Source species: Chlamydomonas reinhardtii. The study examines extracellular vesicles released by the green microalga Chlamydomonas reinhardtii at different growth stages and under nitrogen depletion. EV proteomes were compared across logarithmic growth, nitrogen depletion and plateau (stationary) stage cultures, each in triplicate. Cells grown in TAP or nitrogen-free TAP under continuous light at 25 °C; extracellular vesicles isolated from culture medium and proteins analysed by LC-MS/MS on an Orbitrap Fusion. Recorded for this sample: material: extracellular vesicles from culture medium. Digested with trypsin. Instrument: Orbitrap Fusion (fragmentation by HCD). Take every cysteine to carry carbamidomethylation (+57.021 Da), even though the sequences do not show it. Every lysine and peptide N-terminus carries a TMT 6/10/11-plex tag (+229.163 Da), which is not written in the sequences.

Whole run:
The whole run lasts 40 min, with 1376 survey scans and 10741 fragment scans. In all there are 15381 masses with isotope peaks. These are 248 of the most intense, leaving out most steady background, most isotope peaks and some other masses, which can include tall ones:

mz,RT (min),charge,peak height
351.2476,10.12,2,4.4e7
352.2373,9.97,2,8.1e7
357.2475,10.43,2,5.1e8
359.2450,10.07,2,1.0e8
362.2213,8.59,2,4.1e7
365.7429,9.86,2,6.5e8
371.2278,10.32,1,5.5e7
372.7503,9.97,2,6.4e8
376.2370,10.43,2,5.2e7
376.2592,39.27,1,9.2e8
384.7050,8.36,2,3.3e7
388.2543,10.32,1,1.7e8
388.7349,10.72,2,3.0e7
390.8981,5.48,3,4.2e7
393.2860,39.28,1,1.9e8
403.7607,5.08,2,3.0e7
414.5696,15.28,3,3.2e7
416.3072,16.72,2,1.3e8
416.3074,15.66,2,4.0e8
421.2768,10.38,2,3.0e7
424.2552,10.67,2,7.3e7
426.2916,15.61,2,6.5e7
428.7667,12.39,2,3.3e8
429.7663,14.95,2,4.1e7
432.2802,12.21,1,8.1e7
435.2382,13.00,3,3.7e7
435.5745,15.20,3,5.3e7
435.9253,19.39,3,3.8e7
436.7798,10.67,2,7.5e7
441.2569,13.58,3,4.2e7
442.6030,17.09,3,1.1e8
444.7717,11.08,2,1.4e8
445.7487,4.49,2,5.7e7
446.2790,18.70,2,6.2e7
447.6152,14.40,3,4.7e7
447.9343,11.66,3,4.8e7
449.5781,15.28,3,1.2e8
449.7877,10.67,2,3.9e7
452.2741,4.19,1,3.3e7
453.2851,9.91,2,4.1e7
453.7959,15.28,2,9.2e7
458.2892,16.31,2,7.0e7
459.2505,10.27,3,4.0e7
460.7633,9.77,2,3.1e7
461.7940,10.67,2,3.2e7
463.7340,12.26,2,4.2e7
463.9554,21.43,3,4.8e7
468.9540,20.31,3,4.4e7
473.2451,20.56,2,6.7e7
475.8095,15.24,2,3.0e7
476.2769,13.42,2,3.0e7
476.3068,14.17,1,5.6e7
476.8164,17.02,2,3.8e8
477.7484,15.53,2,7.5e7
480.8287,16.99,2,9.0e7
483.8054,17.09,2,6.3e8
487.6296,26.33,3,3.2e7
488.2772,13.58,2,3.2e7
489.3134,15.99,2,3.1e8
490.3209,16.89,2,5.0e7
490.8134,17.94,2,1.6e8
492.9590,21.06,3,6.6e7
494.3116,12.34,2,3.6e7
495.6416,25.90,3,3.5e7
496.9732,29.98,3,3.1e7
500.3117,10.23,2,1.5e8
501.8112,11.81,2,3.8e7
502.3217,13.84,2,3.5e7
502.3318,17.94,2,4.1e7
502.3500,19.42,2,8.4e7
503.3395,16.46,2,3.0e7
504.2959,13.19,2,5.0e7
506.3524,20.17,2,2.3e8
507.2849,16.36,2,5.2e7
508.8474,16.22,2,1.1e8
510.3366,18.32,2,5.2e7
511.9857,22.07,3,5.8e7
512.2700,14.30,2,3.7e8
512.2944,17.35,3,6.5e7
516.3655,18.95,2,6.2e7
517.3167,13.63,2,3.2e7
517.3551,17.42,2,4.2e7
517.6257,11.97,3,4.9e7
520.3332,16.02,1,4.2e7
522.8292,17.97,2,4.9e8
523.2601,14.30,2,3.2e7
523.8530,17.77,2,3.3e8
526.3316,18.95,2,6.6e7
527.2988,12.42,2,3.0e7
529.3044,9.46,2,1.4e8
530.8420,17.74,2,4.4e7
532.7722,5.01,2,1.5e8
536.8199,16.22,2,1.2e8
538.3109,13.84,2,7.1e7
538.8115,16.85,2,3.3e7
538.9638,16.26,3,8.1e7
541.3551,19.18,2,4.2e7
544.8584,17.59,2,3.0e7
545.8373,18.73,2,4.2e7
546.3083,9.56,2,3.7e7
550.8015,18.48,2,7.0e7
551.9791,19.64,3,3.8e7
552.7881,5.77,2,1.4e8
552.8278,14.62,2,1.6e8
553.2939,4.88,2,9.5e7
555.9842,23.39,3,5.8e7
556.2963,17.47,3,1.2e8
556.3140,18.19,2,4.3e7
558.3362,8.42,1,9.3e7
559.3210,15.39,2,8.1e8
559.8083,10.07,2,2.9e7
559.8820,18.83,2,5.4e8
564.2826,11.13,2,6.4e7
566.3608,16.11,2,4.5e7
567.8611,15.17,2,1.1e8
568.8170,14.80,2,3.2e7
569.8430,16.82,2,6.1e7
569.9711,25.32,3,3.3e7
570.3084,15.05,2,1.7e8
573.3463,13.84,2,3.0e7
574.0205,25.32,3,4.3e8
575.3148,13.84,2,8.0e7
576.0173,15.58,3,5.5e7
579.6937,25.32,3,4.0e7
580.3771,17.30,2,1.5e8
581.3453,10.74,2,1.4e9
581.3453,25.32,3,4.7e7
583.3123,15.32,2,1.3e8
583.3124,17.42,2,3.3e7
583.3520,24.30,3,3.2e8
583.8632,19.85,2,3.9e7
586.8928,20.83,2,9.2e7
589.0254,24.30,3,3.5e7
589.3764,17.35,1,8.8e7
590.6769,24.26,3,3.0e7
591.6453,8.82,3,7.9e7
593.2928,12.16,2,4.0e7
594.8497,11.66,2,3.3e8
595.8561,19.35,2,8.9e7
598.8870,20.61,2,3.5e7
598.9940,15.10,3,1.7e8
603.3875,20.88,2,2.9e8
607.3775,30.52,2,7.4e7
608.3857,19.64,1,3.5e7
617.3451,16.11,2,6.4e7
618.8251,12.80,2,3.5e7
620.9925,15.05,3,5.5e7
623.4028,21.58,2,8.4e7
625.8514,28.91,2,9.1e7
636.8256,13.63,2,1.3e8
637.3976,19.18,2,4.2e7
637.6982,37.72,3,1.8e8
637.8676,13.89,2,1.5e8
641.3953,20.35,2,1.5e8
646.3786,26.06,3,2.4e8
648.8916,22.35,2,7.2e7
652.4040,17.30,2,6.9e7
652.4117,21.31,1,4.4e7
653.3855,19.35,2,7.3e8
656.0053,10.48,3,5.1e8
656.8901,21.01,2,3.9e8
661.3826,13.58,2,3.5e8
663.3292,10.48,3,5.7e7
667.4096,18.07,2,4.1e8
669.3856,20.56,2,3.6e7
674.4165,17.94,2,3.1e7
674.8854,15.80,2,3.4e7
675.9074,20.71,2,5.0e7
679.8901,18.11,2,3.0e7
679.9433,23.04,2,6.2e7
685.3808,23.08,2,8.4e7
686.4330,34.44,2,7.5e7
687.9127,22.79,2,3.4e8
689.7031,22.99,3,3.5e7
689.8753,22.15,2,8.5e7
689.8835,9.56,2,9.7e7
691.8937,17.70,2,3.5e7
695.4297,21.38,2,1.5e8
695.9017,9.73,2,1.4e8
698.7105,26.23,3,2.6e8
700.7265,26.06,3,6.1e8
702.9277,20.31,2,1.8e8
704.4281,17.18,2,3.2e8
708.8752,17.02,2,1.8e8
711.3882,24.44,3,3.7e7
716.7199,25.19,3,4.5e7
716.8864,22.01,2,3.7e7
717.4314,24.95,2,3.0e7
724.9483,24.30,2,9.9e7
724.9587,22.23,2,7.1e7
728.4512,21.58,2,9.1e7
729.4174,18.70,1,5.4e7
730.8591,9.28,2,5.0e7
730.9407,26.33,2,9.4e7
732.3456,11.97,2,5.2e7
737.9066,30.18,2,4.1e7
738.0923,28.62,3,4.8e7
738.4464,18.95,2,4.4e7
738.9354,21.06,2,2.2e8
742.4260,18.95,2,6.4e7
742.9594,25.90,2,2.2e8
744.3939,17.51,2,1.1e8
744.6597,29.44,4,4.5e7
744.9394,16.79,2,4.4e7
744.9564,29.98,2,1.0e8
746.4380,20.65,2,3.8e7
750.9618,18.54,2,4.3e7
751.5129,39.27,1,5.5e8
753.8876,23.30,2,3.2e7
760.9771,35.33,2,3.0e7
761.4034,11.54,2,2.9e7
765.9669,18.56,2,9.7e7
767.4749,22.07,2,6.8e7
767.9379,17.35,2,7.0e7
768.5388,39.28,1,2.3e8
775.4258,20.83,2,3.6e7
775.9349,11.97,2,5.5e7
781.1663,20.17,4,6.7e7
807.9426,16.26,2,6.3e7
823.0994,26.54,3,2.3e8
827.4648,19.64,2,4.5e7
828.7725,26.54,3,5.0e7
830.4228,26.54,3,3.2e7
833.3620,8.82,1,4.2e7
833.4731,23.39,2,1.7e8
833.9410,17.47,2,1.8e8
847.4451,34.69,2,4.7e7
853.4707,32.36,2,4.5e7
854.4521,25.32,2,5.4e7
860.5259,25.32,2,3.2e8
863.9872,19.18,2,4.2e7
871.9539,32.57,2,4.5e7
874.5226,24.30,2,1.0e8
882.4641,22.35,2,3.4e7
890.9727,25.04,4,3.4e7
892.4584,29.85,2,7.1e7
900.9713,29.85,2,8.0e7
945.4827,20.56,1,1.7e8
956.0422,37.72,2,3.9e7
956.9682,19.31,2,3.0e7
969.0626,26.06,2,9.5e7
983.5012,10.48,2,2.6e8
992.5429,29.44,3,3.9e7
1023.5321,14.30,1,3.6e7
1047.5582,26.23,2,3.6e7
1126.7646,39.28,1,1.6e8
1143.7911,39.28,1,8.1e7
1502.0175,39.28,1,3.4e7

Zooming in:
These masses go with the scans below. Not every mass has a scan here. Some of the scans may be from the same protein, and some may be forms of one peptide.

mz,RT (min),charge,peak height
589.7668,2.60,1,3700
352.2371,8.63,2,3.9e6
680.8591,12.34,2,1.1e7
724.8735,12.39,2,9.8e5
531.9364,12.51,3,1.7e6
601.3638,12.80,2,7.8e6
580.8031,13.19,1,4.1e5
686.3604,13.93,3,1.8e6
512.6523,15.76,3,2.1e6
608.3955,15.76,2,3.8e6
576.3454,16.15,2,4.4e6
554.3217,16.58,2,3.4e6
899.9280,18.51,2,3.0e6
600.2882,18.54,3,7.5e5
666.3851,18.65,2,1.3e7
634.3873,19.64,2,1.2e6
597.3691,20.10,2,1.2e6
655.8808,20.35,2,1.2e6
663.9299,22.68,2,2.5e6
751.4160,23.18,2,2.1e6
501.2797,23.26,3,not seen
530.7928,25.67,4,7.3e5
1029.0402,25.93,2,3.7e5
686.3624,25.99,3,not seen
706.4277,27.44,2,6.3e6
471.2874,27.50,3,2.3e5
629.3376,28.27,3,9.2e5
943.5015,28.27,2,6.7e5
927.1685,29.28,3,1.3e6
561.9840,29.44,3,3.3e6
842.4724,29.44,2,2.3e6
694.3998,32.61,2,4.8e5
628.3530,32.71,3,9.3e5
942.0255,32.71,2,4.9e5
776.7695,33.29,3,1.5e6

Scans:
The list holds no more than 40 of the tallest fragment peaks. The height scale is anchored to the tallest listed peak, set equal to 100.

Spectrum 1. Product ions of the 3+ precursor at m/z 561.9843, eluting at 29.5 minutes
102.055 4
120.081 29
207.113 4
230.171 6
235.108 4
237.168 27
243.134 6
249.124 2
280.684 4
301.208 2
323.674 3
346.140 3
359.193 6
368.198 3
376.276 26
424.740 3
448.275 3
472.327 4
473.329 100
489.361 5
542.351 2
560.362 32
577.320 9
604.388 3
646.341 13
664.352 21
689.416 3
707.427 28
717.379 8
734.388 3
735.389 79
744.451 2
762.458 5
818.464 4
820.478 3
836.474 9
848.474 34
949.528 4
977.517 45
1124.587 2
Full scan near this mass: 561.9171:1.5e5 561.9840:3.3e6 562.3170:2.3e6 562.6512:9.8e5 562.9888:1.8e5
Leading candidate: AFESALEFSPK
Chance of being right: 99%
Ions assigned: 102.055 immonium E | 120.081 immonium F | 207.113 internal FS-CO | 230.171 tag ion | 235.108 internal FS | 237.168 y2^2+ | 243.134 internal LE | 280.684 y3^2+ | 301.208 b1 | 376.276 y1 | 448.275 b2 | 473.329 y2 | 542.351 y3-H2O | 560.362 y3 | 577.320 b3 | 646.341 b4-H2O | 664.352 b4 | 689.416 y4-H2O | 707.427 y4 | 717.379 b5-H2O | 735.389 b5 | 818.464 y5-H2O | 820.478 a6 | 836.474 y5 | 848.474 b6 | 977.517 b7 | 1124.587 b8

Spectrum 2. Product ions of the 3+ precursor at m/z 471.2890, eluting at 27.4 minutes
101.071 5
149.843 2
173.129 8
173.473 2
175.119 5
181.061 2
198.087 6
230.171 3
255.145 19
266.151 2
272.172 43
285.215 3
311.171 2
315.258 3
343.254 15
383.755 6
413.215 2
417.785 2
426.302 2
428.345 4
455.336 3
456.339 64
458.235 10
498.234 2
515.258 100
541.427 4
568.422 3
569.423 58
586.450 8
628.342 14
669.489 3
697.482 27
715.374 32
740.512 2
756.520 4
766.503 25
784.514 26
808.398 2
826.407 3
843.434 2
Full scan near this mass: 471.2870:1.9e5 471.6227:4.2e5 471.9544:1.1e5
Leading candidate: LLLQSIGGEPR
Chance of being right: 99%
Ions assigned: 101.071 immonium Q | 175.119 y1 | 230.171 tag ion | 255.145 y2-NH3 | 272.172 y2 | 315.258 a1 | 343.254 b1 | 413.215 y8-H2O^2+ | 428.345 a2 | 456.339 b2 | 458.235 y4 | 498.234 y5-NH3 | 515.258 y5 | 541.427 a3 | 569.423 b3 | 628.342 y6 | 669.489 a4 | 697.482 b4 | 715.374 y7 | 756.520 a5 | 766.503 b5-H2O | 784.514 b5 | 826.407 y8-NH3 | 843.434 y8

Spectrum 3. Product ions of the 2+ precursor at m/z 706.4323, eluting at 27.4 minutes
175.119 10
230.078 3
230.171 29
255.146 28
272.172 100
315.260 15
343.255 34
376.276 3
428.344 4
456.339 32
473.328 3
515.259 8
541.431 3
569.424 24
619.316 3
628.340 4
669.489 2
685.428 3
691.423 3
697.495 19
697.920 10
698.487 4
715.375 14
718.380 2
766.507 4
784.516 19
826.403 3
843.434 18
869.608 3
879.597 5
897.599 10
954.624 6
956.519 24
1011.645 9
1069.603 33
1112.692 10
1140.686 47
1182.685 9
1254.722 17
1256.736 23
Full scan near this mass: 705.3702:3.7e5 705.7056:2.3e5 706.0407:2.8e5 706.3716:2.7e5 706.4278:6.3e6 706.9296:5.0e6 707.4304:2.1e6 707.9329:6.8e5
Same neutral mass as scan 2, in a different charge state and at about the same time. The peaks in common include that scan's b3, b5, y1, y2, y5, y6, y7 and y8.
Leading candidate: LLLQSIGGEPR
Chance of being right: 90%
Ions assigned: 175.119 y1 | 230.171 tag ion | 255.146 y2-NH3 | 272.172 y2 | 315.260 a1 | 343.255 b1 | 428.344 a2 | 456.339 b2 | 515.259 y5 | 541.431 a3 | 569.424 b3 | 628.340 y6 | 697.920 prec-NH3^2+ | 715.375 y7 | 766.507 b5-H2O | 784.516 b5 | 826.403 y8-NH3 | 843.434 y8 | 869.608 a6 | 879.597 b6-H2O | 897.599 b6 | 954.624 b7 | 956.519 y9 | 1011.645 b8 | 1069.603 y10 | 1112.692 a9 | 1140.686 b9

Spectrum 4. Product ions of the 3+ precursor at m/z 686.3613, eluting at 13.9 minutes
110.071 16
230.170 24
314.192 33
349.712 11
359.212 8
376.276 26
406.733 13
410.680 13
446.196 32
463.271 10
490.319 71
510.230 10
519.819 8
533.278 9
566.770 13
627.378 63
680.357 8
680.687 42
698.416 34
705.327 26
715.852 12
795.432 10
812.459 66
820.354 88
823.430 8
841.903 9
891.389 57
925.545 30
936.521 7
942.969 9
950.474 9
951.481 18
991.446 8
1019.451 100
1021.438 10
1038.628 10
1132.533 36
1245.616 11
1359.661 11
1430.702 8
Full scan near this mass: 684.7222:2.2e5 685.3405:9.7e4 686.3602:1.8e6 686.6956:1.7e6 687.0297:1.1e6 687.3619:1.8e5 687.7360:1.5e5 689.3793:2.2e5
Leading candidate: ESSGDDAQLLNAHNK
Chance of being right: 99%
Ions assigned: 110.071 immonium H | 230.170 tag ion | 314.192 y3^2+ | 349.712 y4^2+ | 359.212 b1 | 376.276 y1 | 406.733 y5^2+ | 463.271 y6^2+ | 490.319 y2 | 519.819 y7^2+ | 533.278 b3 | 627.378 y3 | 680.357 prec-H2O^3+ | 680.687 prec-NH3^3+ | 698.416 y4 | 705.327 b5 | 795.432 y5-NH3 | 812.459 y5 | 820.354 b6 | 891.389 b7 | 925.545 y6 | 1019.451 b8 | 1038.628 y7 | 1132.533 b9 | 1245.616 b10 | 1359.661 b11 | 1430.702 b12

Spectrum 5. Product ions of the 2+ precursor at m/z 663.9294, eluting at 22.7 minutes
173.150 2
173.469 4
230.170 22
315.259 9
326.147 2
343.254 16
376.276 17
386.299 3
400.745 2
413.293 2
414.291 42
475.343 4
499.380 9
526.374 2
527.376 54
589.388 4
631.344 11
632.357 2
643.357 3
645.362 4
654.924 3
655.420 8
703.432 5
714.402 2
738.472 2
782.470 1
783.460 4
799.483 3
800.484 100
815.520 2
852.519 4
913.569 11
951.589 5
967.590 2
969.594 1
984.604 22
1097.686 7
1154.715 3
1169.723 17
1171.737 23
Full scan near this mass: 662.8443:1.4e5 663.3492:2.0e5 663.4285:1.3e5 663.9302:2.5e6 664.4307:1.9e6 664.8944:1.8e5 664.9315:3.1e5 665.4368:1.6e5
Leading candidate: IAIPNNVK
Chance of being right: 99%
Ions assigned: 230.170 tag ion | 315.259 a1 | 326.147 internal PNN | 343.254 b1 | 376.276 y1 | 386.299 a2 | 400.745 y5^2+ | 414.291 b2 | 475.343 y2 | 499.380 a3 | 527.376 b3 | 589.388 y3 | 654.924 prec-H2O^2+ | 655.420 prec-NH3^2+ | 703.432 y4 | 738.472 b5 | 783.460 y5-NH3 | 800.484 y5 | 852.519 b6 | 913.569 y6 | 951.589 b7 | 984.604 y7

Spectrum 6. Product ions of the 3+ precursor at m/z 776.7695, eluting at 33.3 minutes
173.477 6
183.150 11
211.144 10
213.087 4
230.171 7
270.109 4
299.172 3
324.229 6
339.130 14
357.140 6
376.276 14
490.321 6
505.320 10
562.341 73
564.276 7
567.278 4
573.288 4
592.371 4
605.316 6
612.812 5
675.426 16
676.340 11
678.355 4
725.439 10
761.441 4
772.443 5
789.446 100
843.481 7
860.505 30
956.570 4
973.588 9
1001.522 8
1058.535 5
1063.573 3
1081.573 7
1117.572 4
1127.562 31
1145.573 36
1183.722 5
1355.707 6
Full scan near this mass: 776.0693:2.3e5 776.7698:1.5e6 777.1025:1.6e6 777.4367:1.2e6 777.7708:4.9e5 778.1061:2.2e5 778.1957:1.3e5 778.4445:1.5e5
Leading candidate: LM(ox)DALPDGSPLLANIGEK
Chance of being right: 99%
Ions assigned: 183.150 internal LP-CO | 211.144 internal LP | 213.087 internal PD | 230.171 tag ion | 270.109 internal PDG | 299.172 internal LAN | 324.229 internal PLL | 357.140 internal PDGS | 376.276 y1 | 505.320 y2 | 562.341 y3 | 567.278 internal PDGSPL | 592.371 y9^2+ | 605.316 b3 | 675.426 y4 | 725.439 b5-CH4SO | 761.441 a5 | 772.443 y5-NH3 | 789.446 b5 | 843.481 y6-NH3 | 860.505 y6 | 956.570 y7-NH3 | 973.588 y7 | 1001.522 b7 | 1058.535 b8 | 1081.573 b9-CH4SO | 1117.572 a9 | 1127.562 b9-H2O | 1145.573 b9 | 1183.722 y9 | 1355.707 b11

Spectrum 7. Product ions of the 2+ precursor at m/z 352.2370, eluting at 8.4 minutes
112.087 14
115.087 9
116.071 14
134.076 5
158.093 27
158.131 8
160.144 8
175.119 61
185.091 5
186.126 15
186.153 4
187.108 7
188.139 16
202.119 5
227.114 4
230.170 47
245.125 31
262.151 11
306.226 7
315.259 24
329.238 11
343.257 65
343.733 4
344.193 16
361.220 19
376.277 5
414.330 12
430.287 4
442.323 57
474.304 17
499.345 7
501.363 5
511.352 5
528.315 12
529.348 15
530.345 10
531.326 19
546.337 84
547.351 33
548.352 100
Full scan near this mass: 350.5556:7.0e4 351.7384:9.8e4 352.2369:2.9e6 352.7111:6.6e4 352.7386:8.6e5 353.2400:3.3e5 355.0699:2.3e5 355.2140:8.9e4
Leading candidate: no peptide assigned

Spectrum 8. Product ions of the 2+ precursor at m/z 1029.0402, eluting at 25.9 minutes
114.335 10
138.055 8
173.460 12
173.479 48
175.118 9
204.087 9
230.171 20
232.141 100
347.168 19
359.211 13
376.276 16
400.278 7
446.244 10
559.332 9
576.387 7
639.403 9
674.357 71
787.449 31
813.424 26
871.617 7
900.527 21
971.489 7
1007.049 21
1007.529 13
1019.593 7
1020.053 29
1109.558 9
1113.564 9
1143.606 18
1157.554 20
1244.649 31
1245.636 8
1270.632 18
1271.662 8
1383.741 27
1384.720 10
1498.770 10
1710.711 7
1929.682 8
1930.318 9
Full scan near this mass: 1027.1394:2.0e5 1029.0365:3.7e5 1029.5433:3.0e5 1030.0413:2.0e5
Leading candidate: ESLDILEGGTPGAVAAN(deam)GR
Chance of being right: 99%
Ions assigned: 175.118 y1 | 230.171 tag ion | 232.141 y2 | 347.168 y3 | 359.211 b1 | 446.244 b2 | 559.332 b3 | 674.357 b4 | 787.449 b5 | 813.424 y9 | 900.527 b6 | 971.489 y11 | 1020.053 prec-H2O^2+ | 1143.606 b9 | 1157.554 y13 | 1244.649 b10 | 1270.632 y14 | 1383.741 y15 | 1498.770 y16

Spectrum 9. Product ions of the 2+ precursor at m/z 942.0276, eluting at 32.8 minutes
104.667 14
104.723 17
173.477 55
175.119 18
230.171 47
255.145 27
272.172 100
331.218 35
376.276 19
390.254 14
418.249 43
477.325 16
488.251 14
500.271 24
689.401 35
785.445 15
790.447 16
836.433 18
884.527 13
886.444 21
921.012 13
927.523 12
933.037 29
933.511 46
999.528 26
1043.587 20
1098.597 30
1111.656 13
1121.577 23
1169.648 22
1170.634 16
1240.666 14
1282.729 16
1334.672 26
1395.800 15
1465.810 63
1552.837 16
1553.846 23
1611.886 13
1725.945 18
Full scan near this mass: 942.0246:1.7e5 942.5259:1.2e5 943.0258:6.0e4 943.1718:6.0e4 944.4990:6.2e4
Leading candidate: TSPQENLVALLSEPR
Chance of being right: 99%
Ions assigned: 175.119 y1 | 230.171 tag ion | 255.145 y2-NH3 | 272.172 y2 | 331.218 b1 | 390.254 a2 | 418.249 b2 | 488.251 y4 | 785.445 y7 | 884.527 y8 | 886.444 b6 | 933.037 prec-H2O^2+ | 933.511 prec-NH3^2+ | 999.528 b7 | 1098.597 b8 | 1111.656 y10 | 1169.648 b9 | 1240.666 y11 | 1282.729 b10 | 1395.800 b11 | 1465.810 y13 | 1552.837 y14 | 1553.846 y14 M+1 | 1611.886 b13

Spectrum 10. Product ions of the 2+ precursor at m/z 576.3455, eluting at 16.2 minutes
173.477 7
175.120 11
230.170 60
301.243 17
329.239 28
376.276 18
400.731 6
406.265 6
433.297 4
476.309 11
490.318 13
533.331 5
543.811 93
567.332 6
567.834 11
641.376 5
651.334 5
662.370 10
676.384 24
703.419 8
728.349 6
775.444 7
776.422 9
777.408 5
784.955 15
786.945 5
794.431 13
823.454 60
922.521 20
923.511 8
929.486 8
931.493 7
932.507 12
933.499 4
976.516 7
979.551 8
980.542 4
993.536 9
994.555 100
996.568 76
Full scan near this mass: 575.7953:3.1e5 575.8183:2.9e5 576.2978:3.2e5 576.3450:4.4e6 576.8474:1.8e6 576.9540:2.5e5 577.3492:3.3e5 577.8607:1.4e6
Leading candidate: VDAFGGK
Chance of being right: 35%
Ions assigned: 230.170 tag ion | 301.243 a1 | 329.239 b1 | 376.276 y1 | 433.297 y2 | 490.318 y3 | 567.834 prec-NH3^2+ | 662.370 b4 | 823.454 y6

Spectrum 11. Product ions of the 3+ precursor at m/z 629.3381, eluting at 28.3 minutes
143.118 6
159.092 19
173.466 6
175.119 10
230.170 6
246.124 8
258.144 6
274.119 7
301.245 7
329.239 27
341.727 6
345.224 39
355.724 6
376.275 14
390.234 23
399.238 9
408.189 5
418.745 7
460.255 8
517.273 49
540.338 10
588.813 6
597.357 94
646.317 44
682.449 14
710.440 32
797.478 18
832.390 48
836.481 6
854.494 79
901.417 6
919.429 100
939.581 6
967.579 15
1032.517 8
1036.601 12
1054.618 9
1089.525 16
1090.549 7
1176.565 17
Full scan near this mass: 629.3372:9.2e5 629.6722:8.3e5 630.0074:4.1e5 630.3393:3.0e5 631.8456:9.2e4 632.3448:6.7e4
Leading candidate: VPGGGISGISWEGN(deam)GLR
Chance of being right: 99%
Ions assigned: 159.092 immonium W | 175.119 y1 | 230.170 tag ion | 246.124 internal SW-CO | 258.144 internal GIS | 274.119 internal SW | 301.245 a1 | 329.239 b1 | 345.224 y3 | 408.189 y7-NH3^2+ | 460.255 y4 | 517.273 y5 | 540.338 b4 | 597.357 b5 | 646.317 y6 | 682.449 a6 | 710.440 b6 | 797.478 b7 | 832.390 y7 | 836.481 b8-H2O | 854.494 b8 | 901.417 y8-H2O | 919.429 y8 | 939.581 a9 | 967.579 b9 | 1032.517 y9 | 1036.601 b10-H2O | 1054.618 b10 | 1089.525 y10 | 1176.565 y11

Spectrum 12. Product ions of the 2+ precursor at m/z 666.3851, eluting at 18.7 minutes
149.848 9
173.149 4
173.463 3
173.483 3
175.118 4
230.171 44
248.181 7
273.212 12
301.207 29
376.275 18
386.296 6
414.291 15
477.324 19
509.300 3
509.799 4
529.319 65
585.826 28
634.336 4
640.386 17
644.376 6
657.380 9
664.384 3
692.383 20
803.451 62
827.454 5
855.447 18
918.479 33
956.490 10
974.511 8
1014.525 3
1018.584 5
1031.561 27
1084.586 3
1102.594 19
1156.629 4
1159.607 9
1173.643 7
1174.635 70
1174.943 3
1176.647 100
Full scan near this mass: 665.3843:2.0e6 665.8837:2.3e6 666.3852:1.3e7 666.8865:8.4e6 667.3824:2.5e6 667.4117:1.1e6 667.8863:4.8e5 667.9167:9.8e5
Leading candidate: AIDYYTK
Chance of being right: 99%
Ions assigned: 230.171 tag ion | 273.212 a1 | 301.207 b1 | 376.275 y1 | 386.296 a2 | 414.291 b2 | 477.324 y2 | 529.319 b3 | 640.386 y3 | 657.380 prec-H2O^2+ | 664.384 a4 | 692.383 b4 | 803.451 y4 | 827.454 a5 | 855.447 b5 | 918.479 y5 | 956.490 b6 | 1031.561 y6

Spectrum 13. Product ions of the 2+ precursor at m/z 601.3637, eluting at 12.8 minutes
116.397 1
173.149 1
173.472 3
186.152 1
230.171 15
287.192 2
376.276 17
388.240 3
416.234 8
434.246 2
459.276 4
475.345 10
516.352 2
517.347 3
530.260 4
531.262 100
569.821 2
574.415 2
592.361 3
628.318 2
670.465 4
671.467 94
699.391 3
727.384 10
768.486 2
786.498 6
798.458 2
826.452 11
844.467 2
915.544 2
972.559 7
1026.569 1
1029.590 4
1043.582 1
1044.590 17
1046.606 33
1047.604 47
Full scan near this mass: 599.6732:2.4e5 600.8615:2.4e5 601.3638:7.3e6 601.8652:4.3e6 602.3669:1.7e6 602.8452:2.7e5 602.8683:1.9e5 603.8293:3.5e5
Leading candidate: GEDPVVK
Chance of being right: 99%
Ions assigned: 230.171 tag ion | 287.192 b1 | 376.276 y1 | 388.240 a2 | 416.234 b2 | 475.345 y2 | 531.262 b3 | 574.415 y3 | 592.361 prec-H2O^2+ | 628.318 b4 | 671.467 y4 | 699.391 a5 | 727.384 b5 | 768.486 y5-H2O | 786.498 y5 | 798.458 a6 | 826.452 b6 | 915.544 y6

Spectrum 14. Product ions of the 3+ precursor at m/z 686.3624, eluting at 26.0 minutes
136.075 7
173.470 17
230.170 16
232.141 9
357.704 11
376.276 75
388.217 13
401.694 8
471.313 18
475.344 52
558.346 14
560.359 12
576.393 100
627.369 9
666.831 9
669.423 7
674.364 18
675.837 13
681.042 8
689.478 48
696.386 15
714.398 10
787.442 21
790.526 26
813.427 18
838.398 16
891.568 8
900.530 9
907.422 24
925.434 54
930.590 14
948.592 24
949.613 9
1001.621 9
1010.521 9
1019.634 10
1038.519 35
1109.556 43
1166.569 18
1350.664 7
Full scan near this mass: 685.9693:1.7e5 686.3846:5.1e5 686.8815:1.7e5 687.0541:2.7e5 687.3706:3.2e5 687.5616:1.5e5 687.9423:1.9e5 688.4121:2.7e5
Leading candidate: ESLDILEGGTPGAVAAN(deam)GR
Chance of being right: 50%
Ions assigned: 230.170 tag ion | 232.141 y2 | 674.364 b4 | 787.442 b5 | 813.427 y9 | 900.530 b6 | 1010.521 y12-H2O

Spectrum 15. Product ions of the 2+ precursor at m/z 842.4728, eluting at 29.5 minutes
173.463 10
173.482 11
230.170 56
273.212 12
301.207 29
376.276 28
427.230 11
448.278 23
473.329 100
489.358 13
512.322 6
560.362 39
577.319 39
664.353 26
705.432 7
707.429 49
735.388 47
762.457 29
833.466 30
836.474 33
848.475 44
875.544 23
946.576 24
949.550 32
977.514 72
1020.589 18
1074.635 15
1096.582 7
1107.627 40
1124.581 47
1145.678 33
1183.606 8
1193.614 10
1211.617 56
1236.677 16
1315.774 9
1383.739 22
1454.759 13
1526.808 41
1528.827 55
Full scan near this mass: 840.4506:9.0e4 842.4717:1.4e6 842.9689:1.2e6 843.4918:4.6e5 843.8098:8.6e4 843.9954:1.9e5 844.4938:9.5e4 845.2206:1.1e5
Same neutral mass as scan 1, at another charge and at about the same time. Shared peaks include that scan's b6, b7, b8, y1, y2, y3, y4 and y5.
Leading candidate: AFESALEFSPK
Chance of being right: 99%
Ions assigned: 230.170 tag ion | 273.212 a1 | 301.207 b1 | 376.276 y1 | 448.278 b2 | 473.329 y2 | 560.362 y3 | 577.319 b3 | 664.353 b4 | 707.429 y4 | 735.388 b5 | 833.466 prec-H2O^2+ | 836.474 y5 | 848.475 b6 | 949.550 y6 | 977.514 b7 | 1020.589 y7 | 1096.582 a8 | 1107.627 y8 | 1124.581 b8 | 1193.614 b9-H2O | 1211.617 b9 | 1236.677 y9 | 1383.739 y10

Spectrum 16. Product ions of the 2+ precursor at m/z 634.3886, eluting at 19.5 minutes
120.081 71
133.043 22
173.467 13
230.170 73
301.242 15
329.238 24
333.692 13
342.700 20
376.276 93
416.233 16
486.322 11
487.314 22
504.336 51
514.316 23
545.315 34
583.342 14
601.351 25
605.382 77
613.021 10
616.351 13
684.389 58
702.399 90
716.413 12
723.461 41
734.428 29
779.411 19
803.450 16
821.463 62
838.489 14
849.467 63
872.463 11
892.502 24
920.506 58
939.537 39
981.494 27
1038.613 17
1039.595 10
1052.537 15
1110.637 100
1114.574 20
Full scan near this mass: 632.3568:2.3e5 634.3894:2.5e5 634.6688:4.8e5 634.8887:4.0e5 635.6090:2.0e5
Leading candidate: VTDAYLK
Chance of being right: 99%
Ions assigned: 230.170 tag ion | 301.242 a1 | 329.238 b1 | 376.276 y1 | 545.315 b3 | 616.351 b4 | 723.461 y4 | 779.411 b5 | 821.463 y5-NH3 | 838.489 y5 | 892.502 b6 | 939.537 y6

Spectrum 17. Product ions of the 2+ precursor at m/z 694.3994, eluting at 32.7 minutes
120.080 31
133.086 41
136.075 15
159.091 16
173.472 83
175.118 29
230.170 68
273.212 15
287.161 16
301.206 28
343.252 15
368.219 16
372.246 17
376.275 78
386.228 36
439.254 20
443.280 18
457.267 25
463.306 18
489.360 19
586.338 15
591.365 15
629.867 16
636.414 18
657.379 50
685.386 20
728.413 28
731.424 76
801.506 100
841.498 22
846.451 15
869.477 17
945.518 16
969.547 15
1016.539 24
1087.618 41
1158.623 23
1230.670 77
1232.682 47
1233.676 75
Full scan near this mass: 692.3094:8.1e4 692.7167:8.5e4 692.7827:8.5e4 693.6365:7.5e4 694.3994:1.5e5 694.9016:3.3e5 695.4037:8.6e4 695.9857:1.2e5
Leading candidate: AAAVDALAGLMR
Chance of being right: 99%
Ions assigned: 175.118 y1 | 230.170 tag ion | 273.212 a1 | 301.206 b1 | 372.246 b2 | 443.280 b3 | 657.379 b5 | 685.386 prec-H2O^2+ | 728.413 b6 | 731.424 y7 | 841.498 b7 | 846.451 y8 | 945.518 y9 | 969.547 b9 | 1016.539 y10

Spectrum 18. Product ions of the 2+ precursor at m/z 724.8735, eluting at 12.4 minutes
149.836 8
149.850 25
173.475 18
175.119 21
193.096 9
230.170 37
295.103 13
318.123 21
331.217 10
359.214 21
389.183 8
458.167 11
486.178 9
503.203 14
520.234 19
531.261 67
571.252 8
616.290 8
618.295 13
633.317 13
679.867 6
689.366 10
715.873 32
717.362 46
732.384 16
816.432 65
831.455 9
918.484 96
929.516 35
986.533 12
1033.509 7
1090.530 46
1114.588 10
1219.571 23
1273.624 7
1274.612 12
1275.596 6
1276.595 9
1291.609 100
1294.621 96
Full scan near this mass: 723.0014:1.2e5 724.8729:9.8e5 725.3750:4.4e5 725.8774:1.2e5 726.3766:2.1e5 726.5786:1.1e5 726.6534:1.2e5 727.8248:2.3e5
Leading candidate: EGDSVVIGQCR
Chance of being right: 99%
Ions assigned: 175.119 y1 | 230.170 tag ion | 318.123 y2-NH3 | 331.217 a1 | 359.214 b1 | 503.203 y4-NH3 | 520.234 y4 | 531.261 b3 | 616.290 y5-NH3 | 618.295 b4 | 633.317 y5 | 689.366 a5 | 715.873 prec-H2O^2+ | 717.362 b5 | 732.384 y6 | 816.432 b6 | 831.455 y7 | 918.484 y8 | 929.516 b7 | 986.533 b8 | 1033.509 y9 | 1090.530 y10 | 1114.588 b9 | 1274.612 b10

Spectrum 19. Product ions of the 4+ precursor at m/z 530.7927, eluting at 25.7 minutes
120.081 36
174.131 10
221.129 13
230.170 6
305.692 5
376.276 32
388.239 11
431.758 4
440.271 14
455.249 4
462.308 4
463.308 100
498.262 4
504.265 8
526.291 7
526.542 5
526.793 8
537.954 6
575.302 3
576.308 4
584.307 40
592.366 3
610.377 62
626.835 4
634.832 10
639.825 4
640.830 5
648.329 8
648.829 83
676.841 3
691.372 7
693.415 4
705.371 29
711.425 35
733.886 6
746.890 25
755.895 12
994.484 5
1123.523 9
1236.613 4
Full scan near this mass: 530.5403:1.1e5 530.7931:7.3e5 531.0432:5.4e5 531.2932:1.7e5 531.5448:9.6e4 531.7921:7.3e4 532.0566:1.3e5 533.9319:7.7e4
Leading candidate: no reliable match

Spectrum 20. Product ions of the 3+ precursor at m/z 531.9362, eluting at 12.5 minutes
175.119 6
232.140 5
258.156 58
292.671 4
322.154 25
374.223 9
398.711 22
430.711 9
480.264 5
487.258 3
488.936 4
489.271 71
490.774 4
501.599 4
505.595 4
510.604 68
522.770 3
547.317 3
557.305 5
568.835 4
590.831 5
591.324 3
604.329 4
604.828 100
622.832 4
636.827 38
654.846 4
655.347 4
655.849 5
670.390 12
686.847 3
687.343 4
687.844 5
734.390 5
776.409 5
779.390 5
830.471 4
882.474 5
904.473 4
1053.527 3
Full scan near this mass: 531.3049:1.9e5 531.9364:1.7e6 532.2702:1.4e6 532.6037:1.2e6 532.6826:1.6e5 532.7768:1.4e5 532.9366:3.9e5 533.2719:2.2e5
Leading candidate: M(ox)DRPDLAIDM(ox)R
Chance of being right: 99%
Ions assigned: 175.119 y1 | 258.156 y2-CH4SO | 322.154 y2 | 430.711 b5^2+ | 487.258 b6^2+ | 510.604 prec-CH4SO^3+ | 522.770 b7^2+ | 557.305 y5-CH4SO | 636.827 b9^2+ | 670.390 y6-CH4SO | 734.390 y6 | 882.474 y8-CH4SO

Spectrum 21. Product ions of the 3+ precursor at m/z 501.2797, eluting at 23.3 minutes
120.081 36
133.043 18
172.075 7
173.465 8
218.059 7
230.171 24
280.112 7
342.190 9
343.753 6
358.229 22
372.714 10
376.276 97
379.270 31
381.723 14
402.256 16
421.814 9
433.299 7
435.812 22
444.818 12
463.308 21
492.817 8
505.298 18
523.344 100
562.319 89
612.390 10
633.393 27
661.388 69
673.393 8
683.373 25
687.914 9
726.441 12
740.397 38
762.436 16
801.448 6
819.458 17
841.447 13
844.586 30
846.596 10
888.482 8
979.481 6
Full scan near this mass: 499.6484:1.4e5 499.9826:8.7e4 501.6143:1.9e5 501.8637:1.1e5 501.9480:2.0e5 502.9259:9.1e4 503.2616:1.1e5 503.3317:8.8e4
Leading candidate: QFGVTGCFK
Chance of being right: 99%
Ions assigned: 120.081 immonium F | 133.043 immonium C(cam) | 218.059 internal GC | 230.171 tag ion | 342.190 y3^2+ | 358.229 b1 | 376.276 y1 | 505.298 b2 | 523.344 y2 | 562.319 b3 | 633.393 a4 | 661.388 b4 | 683.373 y3 | 740.397 y4 | 762.436 b5 | 801.448 b6-H2O | 819.458 b6 | 841.447 y5 | 979.481 b7

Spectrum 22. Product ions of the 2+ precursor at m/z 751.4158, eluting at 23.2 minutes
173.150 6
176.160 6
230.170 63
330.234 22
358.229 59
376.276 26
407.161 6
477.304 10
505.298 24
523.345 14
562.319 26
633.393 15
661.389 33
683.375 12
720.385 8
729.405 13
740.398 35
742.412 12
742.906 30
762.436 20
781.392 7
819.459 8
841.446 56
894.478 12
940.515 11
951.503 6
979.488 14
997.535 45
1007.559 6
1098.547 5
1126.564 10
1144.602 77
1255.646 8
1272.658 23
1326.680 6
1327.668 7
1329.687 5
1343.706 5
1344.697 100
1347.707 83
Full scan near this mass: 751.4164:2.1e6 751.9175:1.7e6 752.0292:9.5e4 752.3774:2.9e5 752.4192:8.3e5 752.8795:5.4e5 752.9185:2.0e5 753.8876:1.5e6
Same neutral mass as scan 21, at another charge and at about the same time. Shared peaks include that scan's b5, b6, b7, y1, y2, y3, y4 and y5.
Leading candidate: QFGVTGCFK
Chance of being right: 99%
Ions assigned: 230.170 tag ion | 330.234 a1 | 358.229 b1 | 376.276 y1 | 477.304 a2 | 505.298 b2 | 523.345 y2 | 562.319 b3 | 633.393 a4 | 661.389 b4 | 683.375 y3 | 740.398 y4 | 742.412 prec-H2O^2+ | 742.906 prec-NH3^2+ | 762.436 b5 | 819.459 b6 | 841.446 y5 | 940.515 y6 | 979.488 b7 | 997.535 y7 | 1126.564 b8 | 1144.602 y8

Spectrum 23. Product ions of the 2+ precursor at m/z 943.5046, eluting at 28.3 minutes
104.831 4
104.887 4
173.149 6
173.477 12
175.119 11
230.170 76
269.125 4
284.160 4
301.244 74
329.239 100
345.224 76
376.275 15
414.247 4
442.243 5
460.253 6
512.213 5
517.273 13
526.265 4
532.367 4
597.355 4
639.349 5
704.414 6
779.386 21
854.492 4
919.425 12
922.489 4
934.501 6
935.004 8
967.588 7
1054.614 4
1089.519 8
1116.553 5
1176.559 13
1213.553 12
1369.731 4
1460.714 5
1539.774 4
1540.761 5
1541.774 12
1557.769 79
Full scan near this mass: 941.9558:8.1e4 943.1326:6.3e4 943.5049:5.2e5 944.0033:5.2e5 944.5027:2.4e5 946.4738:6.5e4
Same neutral mass as scan 11, at another charge and at about the same time. Recurring here: that scan's b8, b10, y1, y3, y4, y5, y8 and y11.
Leading candidate: VPGGGISGISWEGN(deam)GLR
Chance of being right: 99%
Ions assigned: 175.119 y1 | 230.170 tag ion | 269.125 internal PGGG | 301.244 a1 | 329.239 b1 | 345.224 y3 | 442.243 y4-H2O | 460.253 y4 | 517.273 y5 | 597.355 b5 | 779.386 y16^2+ | 854.492 b8 | 919.425 y8 | 934.501 prec-H2O^2+ | 935.004 prec-H2O^2+ M+1 | 1054.614 b10 | 1176.559 y11 | 1369.731 b12 | 1460.714 y15 | 1541.774 b14 | 1557.769 y16

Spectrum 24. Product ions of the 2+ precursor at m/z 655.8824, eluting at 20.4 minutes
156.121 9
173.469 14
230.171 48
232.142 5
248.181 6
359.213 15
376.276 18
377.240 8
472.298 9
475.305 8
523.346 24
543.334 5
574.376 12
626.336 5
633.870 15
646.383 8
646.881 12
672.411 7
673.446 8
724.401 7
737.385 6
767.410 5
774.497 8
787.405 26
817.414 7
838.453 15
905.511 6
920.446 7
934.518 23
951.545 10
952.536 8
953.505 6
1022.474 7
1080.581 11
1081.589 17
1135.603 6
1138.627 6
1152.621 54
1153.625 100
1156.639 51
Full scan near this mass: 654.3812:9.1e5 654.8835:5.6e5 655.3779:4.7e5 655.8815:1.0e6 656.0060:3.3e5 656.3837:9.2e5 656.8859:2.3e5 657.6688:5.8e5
Leading candidate: none found

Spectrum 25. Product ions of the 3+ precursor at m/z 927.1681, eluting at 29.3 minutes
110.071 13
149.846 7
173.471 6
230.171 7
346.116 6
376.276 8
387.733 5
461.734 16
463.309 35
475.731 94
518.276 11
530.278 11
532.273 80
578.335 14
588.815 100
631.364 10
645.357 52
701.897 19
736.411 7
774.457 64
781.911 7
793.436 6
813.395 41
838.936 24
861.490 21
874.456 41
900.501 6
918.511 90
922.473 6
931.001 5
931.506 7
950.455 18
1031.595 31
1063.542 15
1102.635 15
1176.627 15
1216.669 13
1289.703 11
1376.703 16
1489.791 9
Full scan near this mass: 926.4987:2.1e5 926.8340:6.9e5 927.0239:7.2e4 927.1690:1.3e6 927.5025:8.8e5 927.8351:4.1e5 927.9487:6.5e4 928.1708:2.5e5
Leading candidate: GENPGEHILILCNAIGSPVDSK with an M+1 precursor
Chance of being right: 99%
Ions assigned: 110.071 immonium H | 230.171 tag ion | 346.116 internal CNA | 376.276 y1 | 387.733 y5^2+ | 463.309 y2 | 475.731 b7^2+ | 530.278 b3 | 532.273 b8^2+ | 578.335 y3 | 588.815 b9^2+ | 645.357 b10^2+ | 701.897 b11^2+ | 774.457 y5 | 781.911 b12^2+ | 813.395 b6 | 838.936 b13^2+ | 861.490 y6 | 874.456 b14^2+ | 900.501 y7-H2O | 918.511 y7 | 931.001 b15^2+ | 931.506 b15^2+ M+1 | 950.455 b7 | 1031.595 y8 | 1063.542 b8 | 1102.635 y9 | 1176.627 b9 | 1216.669 y10 | 1289.703 b10 | 1376.703 y11 | 1489.791 y12

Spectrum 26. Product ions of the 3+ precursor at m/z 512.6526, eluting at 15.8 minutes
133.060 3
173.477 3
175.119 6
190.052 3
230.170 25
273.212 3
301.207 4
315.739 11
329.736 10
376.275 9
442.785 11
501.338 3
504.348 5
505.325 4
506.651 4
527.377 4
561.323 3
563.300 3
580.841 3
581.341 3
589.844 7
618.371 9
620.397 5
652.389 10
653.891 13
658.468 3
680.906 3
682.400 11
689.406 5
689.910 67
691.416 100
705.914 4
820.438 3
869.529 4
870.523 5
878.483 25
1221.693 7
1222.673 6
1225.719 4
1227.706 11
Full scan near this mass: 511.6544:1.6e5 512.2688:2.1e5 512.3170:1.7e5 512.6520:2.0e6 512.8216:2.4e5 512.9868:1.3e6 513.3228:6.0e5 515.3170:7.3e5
Leading candidate: AKPEFEK
Chance of being right: 98%
Ions assigned: 230.170 tag ion | 273.212 a1 | 301.207 b1 | 329.736 b2^2+ | 376.275 y1 | 442.785 b4^2+ | 505.325 y2 | 506.651 prec-H2O^3+ | 580.841 b6^2+ | 581.341 b6^2+ M+1 | 618.371 y6^2+ | 652.389 y3 | 658.468 b2 | 878.483 y5

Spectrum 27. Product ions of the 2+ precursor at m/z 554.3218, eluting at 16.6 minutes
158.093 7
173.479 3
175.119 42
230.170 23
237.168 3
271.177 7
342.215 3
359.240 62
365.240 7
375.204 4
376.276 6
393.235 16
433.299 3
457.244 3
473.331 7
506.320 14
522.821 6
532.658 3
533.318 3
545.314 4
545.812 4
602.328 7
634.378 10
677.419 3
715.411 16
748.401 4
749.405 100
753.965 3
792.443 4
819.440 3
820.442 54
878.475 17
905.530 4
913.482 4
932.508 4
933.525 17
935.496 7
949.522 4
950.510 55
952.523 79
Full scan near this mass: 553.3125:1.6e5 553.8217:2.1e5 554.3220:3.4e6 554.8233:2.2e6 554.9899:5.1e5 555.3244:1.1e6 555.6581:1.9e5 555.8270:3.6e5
Leading candidate: YIQDAIR
Chance of being right: 90%
Competing matches: YLQDAIR - 5%
I/L variants: identical fragment masses.
Ions assigned, taking the likeliest candidate: 158.093 y1-NH3 | 175.119 y1 | 230.170 tag ion | 271.177 y2-NH3 | 342.215 y3-NH3 | 359.240 y3 | 365.240 a1 | 393.235 b1 | 457.244 y4-NH3 | 506.320 b2 | 545.314 prec-H2O^2+ | 545.812 prec-NH3^2+ | 602.328 y5 | 634.378 b3 | 715.411 y6 | 749.405 b4 | 792.443 a5 | 820.442 b5 | 905.530 a6 | 933.525 b6

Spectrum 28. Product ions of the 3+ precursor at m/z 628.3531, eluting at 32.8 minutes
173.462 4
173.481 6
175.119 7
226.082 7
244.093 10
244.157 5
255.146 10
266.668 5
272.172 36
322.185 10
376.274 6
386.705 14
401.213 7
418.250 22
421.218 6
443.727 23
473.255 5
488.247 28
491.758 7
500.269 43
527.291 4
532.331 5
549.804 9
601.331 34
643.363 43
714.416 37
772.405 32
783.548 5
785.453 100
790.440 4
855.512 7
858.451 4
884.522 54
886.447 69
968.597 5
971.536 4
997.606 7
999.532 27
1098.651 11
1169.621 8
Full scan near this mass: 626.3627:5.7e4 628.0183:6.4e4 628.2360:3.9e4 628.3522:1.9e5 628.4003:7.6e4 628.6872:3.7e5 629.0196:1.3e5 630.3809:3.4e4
Same neutral mass as scan 9, in a different charge state and at about the same time. The peaks in common include that scan's b2, b6, b7, y1, y2, y4, y7 and y8.
Leading candidate: TSPQENLVALLSEPR
Chance of being right: 99%
Ions assigned: 175.119 y1 | 226.082 internal EN-H2O | 244.093 internal EN | 255.146 y2-NH3 | 272.172 y2 | 401.213 y3 | 418.250 b2 | 488.247 y4 | 601.331 y5 | 643.363 b4 | 714.416 y6 | 772.405 b5 | 785.453 y7 | 858.451 a6 | 884.522 y8 | 886.447 b6 | 971.536 a7 | 997.606 y9 | 999.532 b7

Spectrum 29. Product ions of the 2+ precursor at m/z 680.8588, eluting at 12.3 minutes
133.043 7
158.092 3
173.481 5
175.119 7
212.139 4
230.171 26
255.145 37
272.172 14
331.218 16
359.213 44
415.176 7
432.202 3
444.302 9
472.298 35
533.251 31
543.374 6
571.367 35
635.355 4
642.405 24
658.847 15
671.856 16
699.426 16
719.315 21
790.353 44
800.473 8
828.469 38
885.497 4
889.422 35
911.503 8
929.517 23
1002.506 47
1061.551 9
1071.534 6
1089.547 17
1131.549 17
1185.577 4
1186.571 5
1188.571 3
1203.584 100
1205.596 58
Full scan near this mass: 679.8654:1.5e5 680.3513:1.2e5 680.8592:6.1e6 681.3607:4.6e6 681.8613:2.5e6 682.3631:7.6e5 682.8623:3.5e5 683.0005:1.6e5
Leading candidate: ELVAGETCPR
Chance of being right: 99%
Ions assigned: 133.043 immonium C(cam) | 158.092 y1-NH3 | 175.119 y1 | 230.171 tag ion | 255.145 y2-NH3 | 272.172 y2 | 331.218 a1 | 359.213 b1 | 415.176 y3-NH3 | 432.202 y3 | 444.302 a2 | 472.298 b2 | 533.251 y4 | 543.374 a3 | 571.367 b3 | 642.405 b4 | 671.856 prec-H2O^2+ | 699.426 b5 | 719.315 y6 | 790.353 y7 | 800.473 a6 | 828.469 b6 | 889.422 y8 | 911.503 b7-H2O | 929.517 b7 | 1002.506 y9 | 1061.551 a8 | 1071.534 b8-H2O | 1089.547 b8

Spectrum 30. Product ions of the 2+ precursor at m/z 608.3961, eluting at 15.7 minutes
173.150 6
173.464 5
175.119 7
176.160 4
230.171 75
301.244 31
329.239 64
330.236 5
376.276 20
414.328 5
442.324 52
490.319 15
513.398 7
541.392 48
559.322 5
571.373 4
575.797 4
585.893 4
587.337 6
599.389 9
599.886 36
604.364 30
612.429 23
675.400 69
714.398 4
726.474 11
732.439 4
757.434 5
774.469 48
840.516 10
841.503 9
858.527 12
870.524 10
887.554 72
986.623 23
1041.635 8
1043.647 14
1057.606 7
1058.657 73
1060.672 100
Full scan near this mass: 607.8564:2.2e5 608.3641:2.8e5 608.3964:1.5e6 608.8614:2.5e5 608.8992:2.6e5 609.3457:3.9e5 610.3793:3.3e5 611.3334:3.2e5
Leading candidate: VLVANNK
Chance of being right: 99%
Ions assigned: 230.171 tag ion | 301.244 a1 | 329.239 b1 | 376.276 y1 | 414.328 a2 | 442.324 b2 | 490.319 y2 | 513.398 a3 | 541.392 b3 | 587.337 y3-NH3 | 599.389 prec-H2O^2+ | 599.886 prec-NH3^2+ | 604.364 y3 | 612.429 b4 | 675.400 y4 | 726.474 b5 | 774.469 y5 | 840.516 b6 | 870.524 y6-NH3 | 887.554 y6

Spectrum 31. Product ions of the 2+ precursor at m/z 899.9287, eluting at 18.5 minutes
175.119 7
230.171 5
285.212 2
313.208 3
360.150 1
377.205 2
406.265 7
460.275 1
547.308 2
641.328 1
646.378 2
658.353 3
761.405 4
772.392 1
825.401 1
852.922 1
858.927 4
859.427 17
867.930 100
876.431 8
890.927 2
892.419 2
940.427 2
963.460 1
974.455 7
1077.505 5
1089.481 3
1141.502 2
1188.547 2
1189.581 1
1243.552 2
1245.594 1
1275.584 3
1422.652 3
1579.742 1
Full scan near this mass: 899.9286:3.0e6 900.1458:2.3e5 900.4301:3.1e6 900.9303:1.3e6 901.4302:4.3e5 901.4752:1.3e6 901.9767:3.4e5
Leading candidate: M(ox)FSVDDSNPALSDR
Chance of being right: 99%
Ions assigned: 175.119 y1 | 230.171 tag ion | 360.150 y3-NH3 | 377.205 b1 | 460.275 b2-CH4SO | 547.308 b3-CH4SO | 641.328 y6-NH3 | 646.378 b4-CH4SO | 658.353 y6 | 761.405 b5-CH4SO | 772.392 y7 | 825.401 b5 | 859.427 y8 | 867.930 prec-CH4SO^2+ | 876.431 b6-CH4SO | 890.927 prec-H2O^2+ | 940.427 b6 | 963.460 b7-CH4SO | 974.455 y9 | 1077.505 b8-CH4SO | 1089.481 y10 | 1141.502 b8 | 1188.547 y11 | 1245.594 b10-CH4SO | 1275.584 y12

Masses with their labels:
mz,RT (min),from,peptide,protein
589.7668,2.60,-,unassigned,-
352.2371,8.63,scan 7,unassigned,-
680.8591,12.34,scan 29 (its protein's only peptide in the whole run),ELVAGETCPR,Pherophorin domain-containing protein (A0A2K3CQ26) (rests on one peptide)
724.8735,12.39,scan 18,EGDSVVIGQCR,Small ribosomal subunit protein uS17 N-terminal domain-containing protein (A8JHC3)
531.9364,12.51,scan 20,M(ox)DRPDLAIDM(ox)R,Intraflagellar transport protein 121 (A8JFR3)
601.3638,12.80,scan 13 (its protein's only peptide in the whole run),GEDPVVK,procollagen-proline 4-dioxygenase (A0A2K3DAM4) (rests on one peptide)
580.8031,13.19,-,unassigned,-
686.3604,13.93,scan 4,ESSGDDAQLLNAHNK,Intraflagellar transport protein 121 (A8JFR3)
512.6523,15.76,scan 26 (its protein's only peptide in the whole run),AKPEFEK,FAP (rests on one peptide)
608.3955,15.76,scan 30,VLVANNK,Uncharacterized protein (A0A2K3DN83)
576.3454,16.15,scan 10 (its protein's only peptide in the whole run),VDAFGGK (only a guess),"Uncharacterized protein (A0A2K3E087), if the peptide is right (rests on one peptide)"
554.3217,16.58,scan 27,YIQDAIR,Uncharacterized protein (A0A2K3DN83)
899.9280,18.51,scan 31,M(ox)FSVDDSNPALSDR,Intraflagellar transport protein 121 (A8JFR3)
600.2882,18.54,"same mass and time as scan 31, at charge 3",M(ox)FSVDDSNPALSDR,Intraflagellar transport protein 121 (A8JFR3)
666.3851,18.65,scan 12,AIDYYTK,Uncharacterized protein (A0A2K3DN83)
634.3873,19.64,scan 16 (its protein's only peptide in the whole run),VTDAYLK,Asa1 (rests on one peptide)
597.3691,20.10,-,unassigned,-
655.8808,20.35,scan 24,unassigned,-
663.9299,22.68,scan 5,IAIPNNVK,Intraflagellar transport protein 121 (A8JFR3)
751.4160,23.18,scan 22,QFGVTGCFK,Small ribosomal subunit protein uS17 N-terminal domain-containing protein (A8JHC3)
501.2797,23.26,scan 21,QFGVTGCFK,Small ribosomal subunit protein uS17 N-terminal domain-containing protein (A8JHC3)
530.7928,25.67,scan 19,unassigned,-
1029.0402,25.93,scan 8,ESLDILEGGTPGAVAAN(deam)GR,Uncharacterized protein (A0A2K3CP38)
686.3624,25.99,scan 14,ESLDILEGGTPGAVAAN(deam)GR (only a guess),"Uncharacterized protein (A0A2K3CP38), if the peptide is right"
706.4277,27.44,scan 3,LLLQSIGGEPR,Uncharacterized protein (A0A2K3DN83)
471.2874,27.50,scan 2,LLLQSIGGEPR,Uncharacterized protein (A0A2K3DN83)
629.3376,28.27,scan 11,VPGGGISGISWEGN(deam)GLR,Intraflagellar transport protein 121 (A8JFR3)
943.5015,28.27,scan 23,VPGGGISGISWEGN(deam)GLR,Intraflagellar transport protein 121 (A8JFR3)
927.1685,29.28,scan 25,GENPGEHILILCNAIGSPVDSK with an M+1 precursor,Intraflagellar transport protein 121 (A8JFR3)
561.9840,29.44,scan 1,AFESALEFSPK,Uncharacterized protein (A0A2K3DN83)
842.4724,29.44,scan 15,AFESALEFSPK,Uncharacterized protein (A0A2K3DN83)
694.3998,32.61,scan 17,AAAVDALAGLMR,Uncharacterized protein (A0A2K3CP38)
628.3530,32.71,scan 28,TSPQENLVALLSEPR,Uncharacterized protein (A0A2K3CP38)
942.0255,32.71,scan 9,TSPQENLVALLSEPR,Uncharacterized protein (A0A2K3CP38)
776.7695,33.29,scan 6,LM(ox)DALPDGSPLLANIGEK,Intraflagellar transport protein 121 (A8JFR3)

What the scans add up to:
- Scans 1, 2, 3, 12, 15, 27 and 30: 5 peptides of Uncharacterized protein (CHLRE_06g268800v5, A0A2K3DN83). These scans cover residues 493-503, 611-617, 684-690, 789-799 and 820-826 of its 1355 residues.
- Scans 4, 5, 6, 11, 20, 23, 25 and 31: 7 peptides of Intraflagellar transport protein 121 (CHLRE_11g475000v5, A8JFR3). These scans cover residues 9-16, 305-321, 396-417, 470-483, 755-765, 780-794 and 837-854 of its 1224 residues.
- Scans 8, 9, 17 and 28: 3 peptides of Uncharacterized protein (CHLRE_17g703750v5, A0A2K3CP38). These scans cover residues 24-38, 662-673 and 849-867 of its 2847 residues. Scan 14 may belong here too.
- Scans 18, 21 and 22: 2 peptides of Small ribosomal subunit protein uS17 N-terminal domain-containing protein (CHLRE_12g514500v5, A8JHC3). These scans cover residues 12-20 and 119-129 of its 156 residues.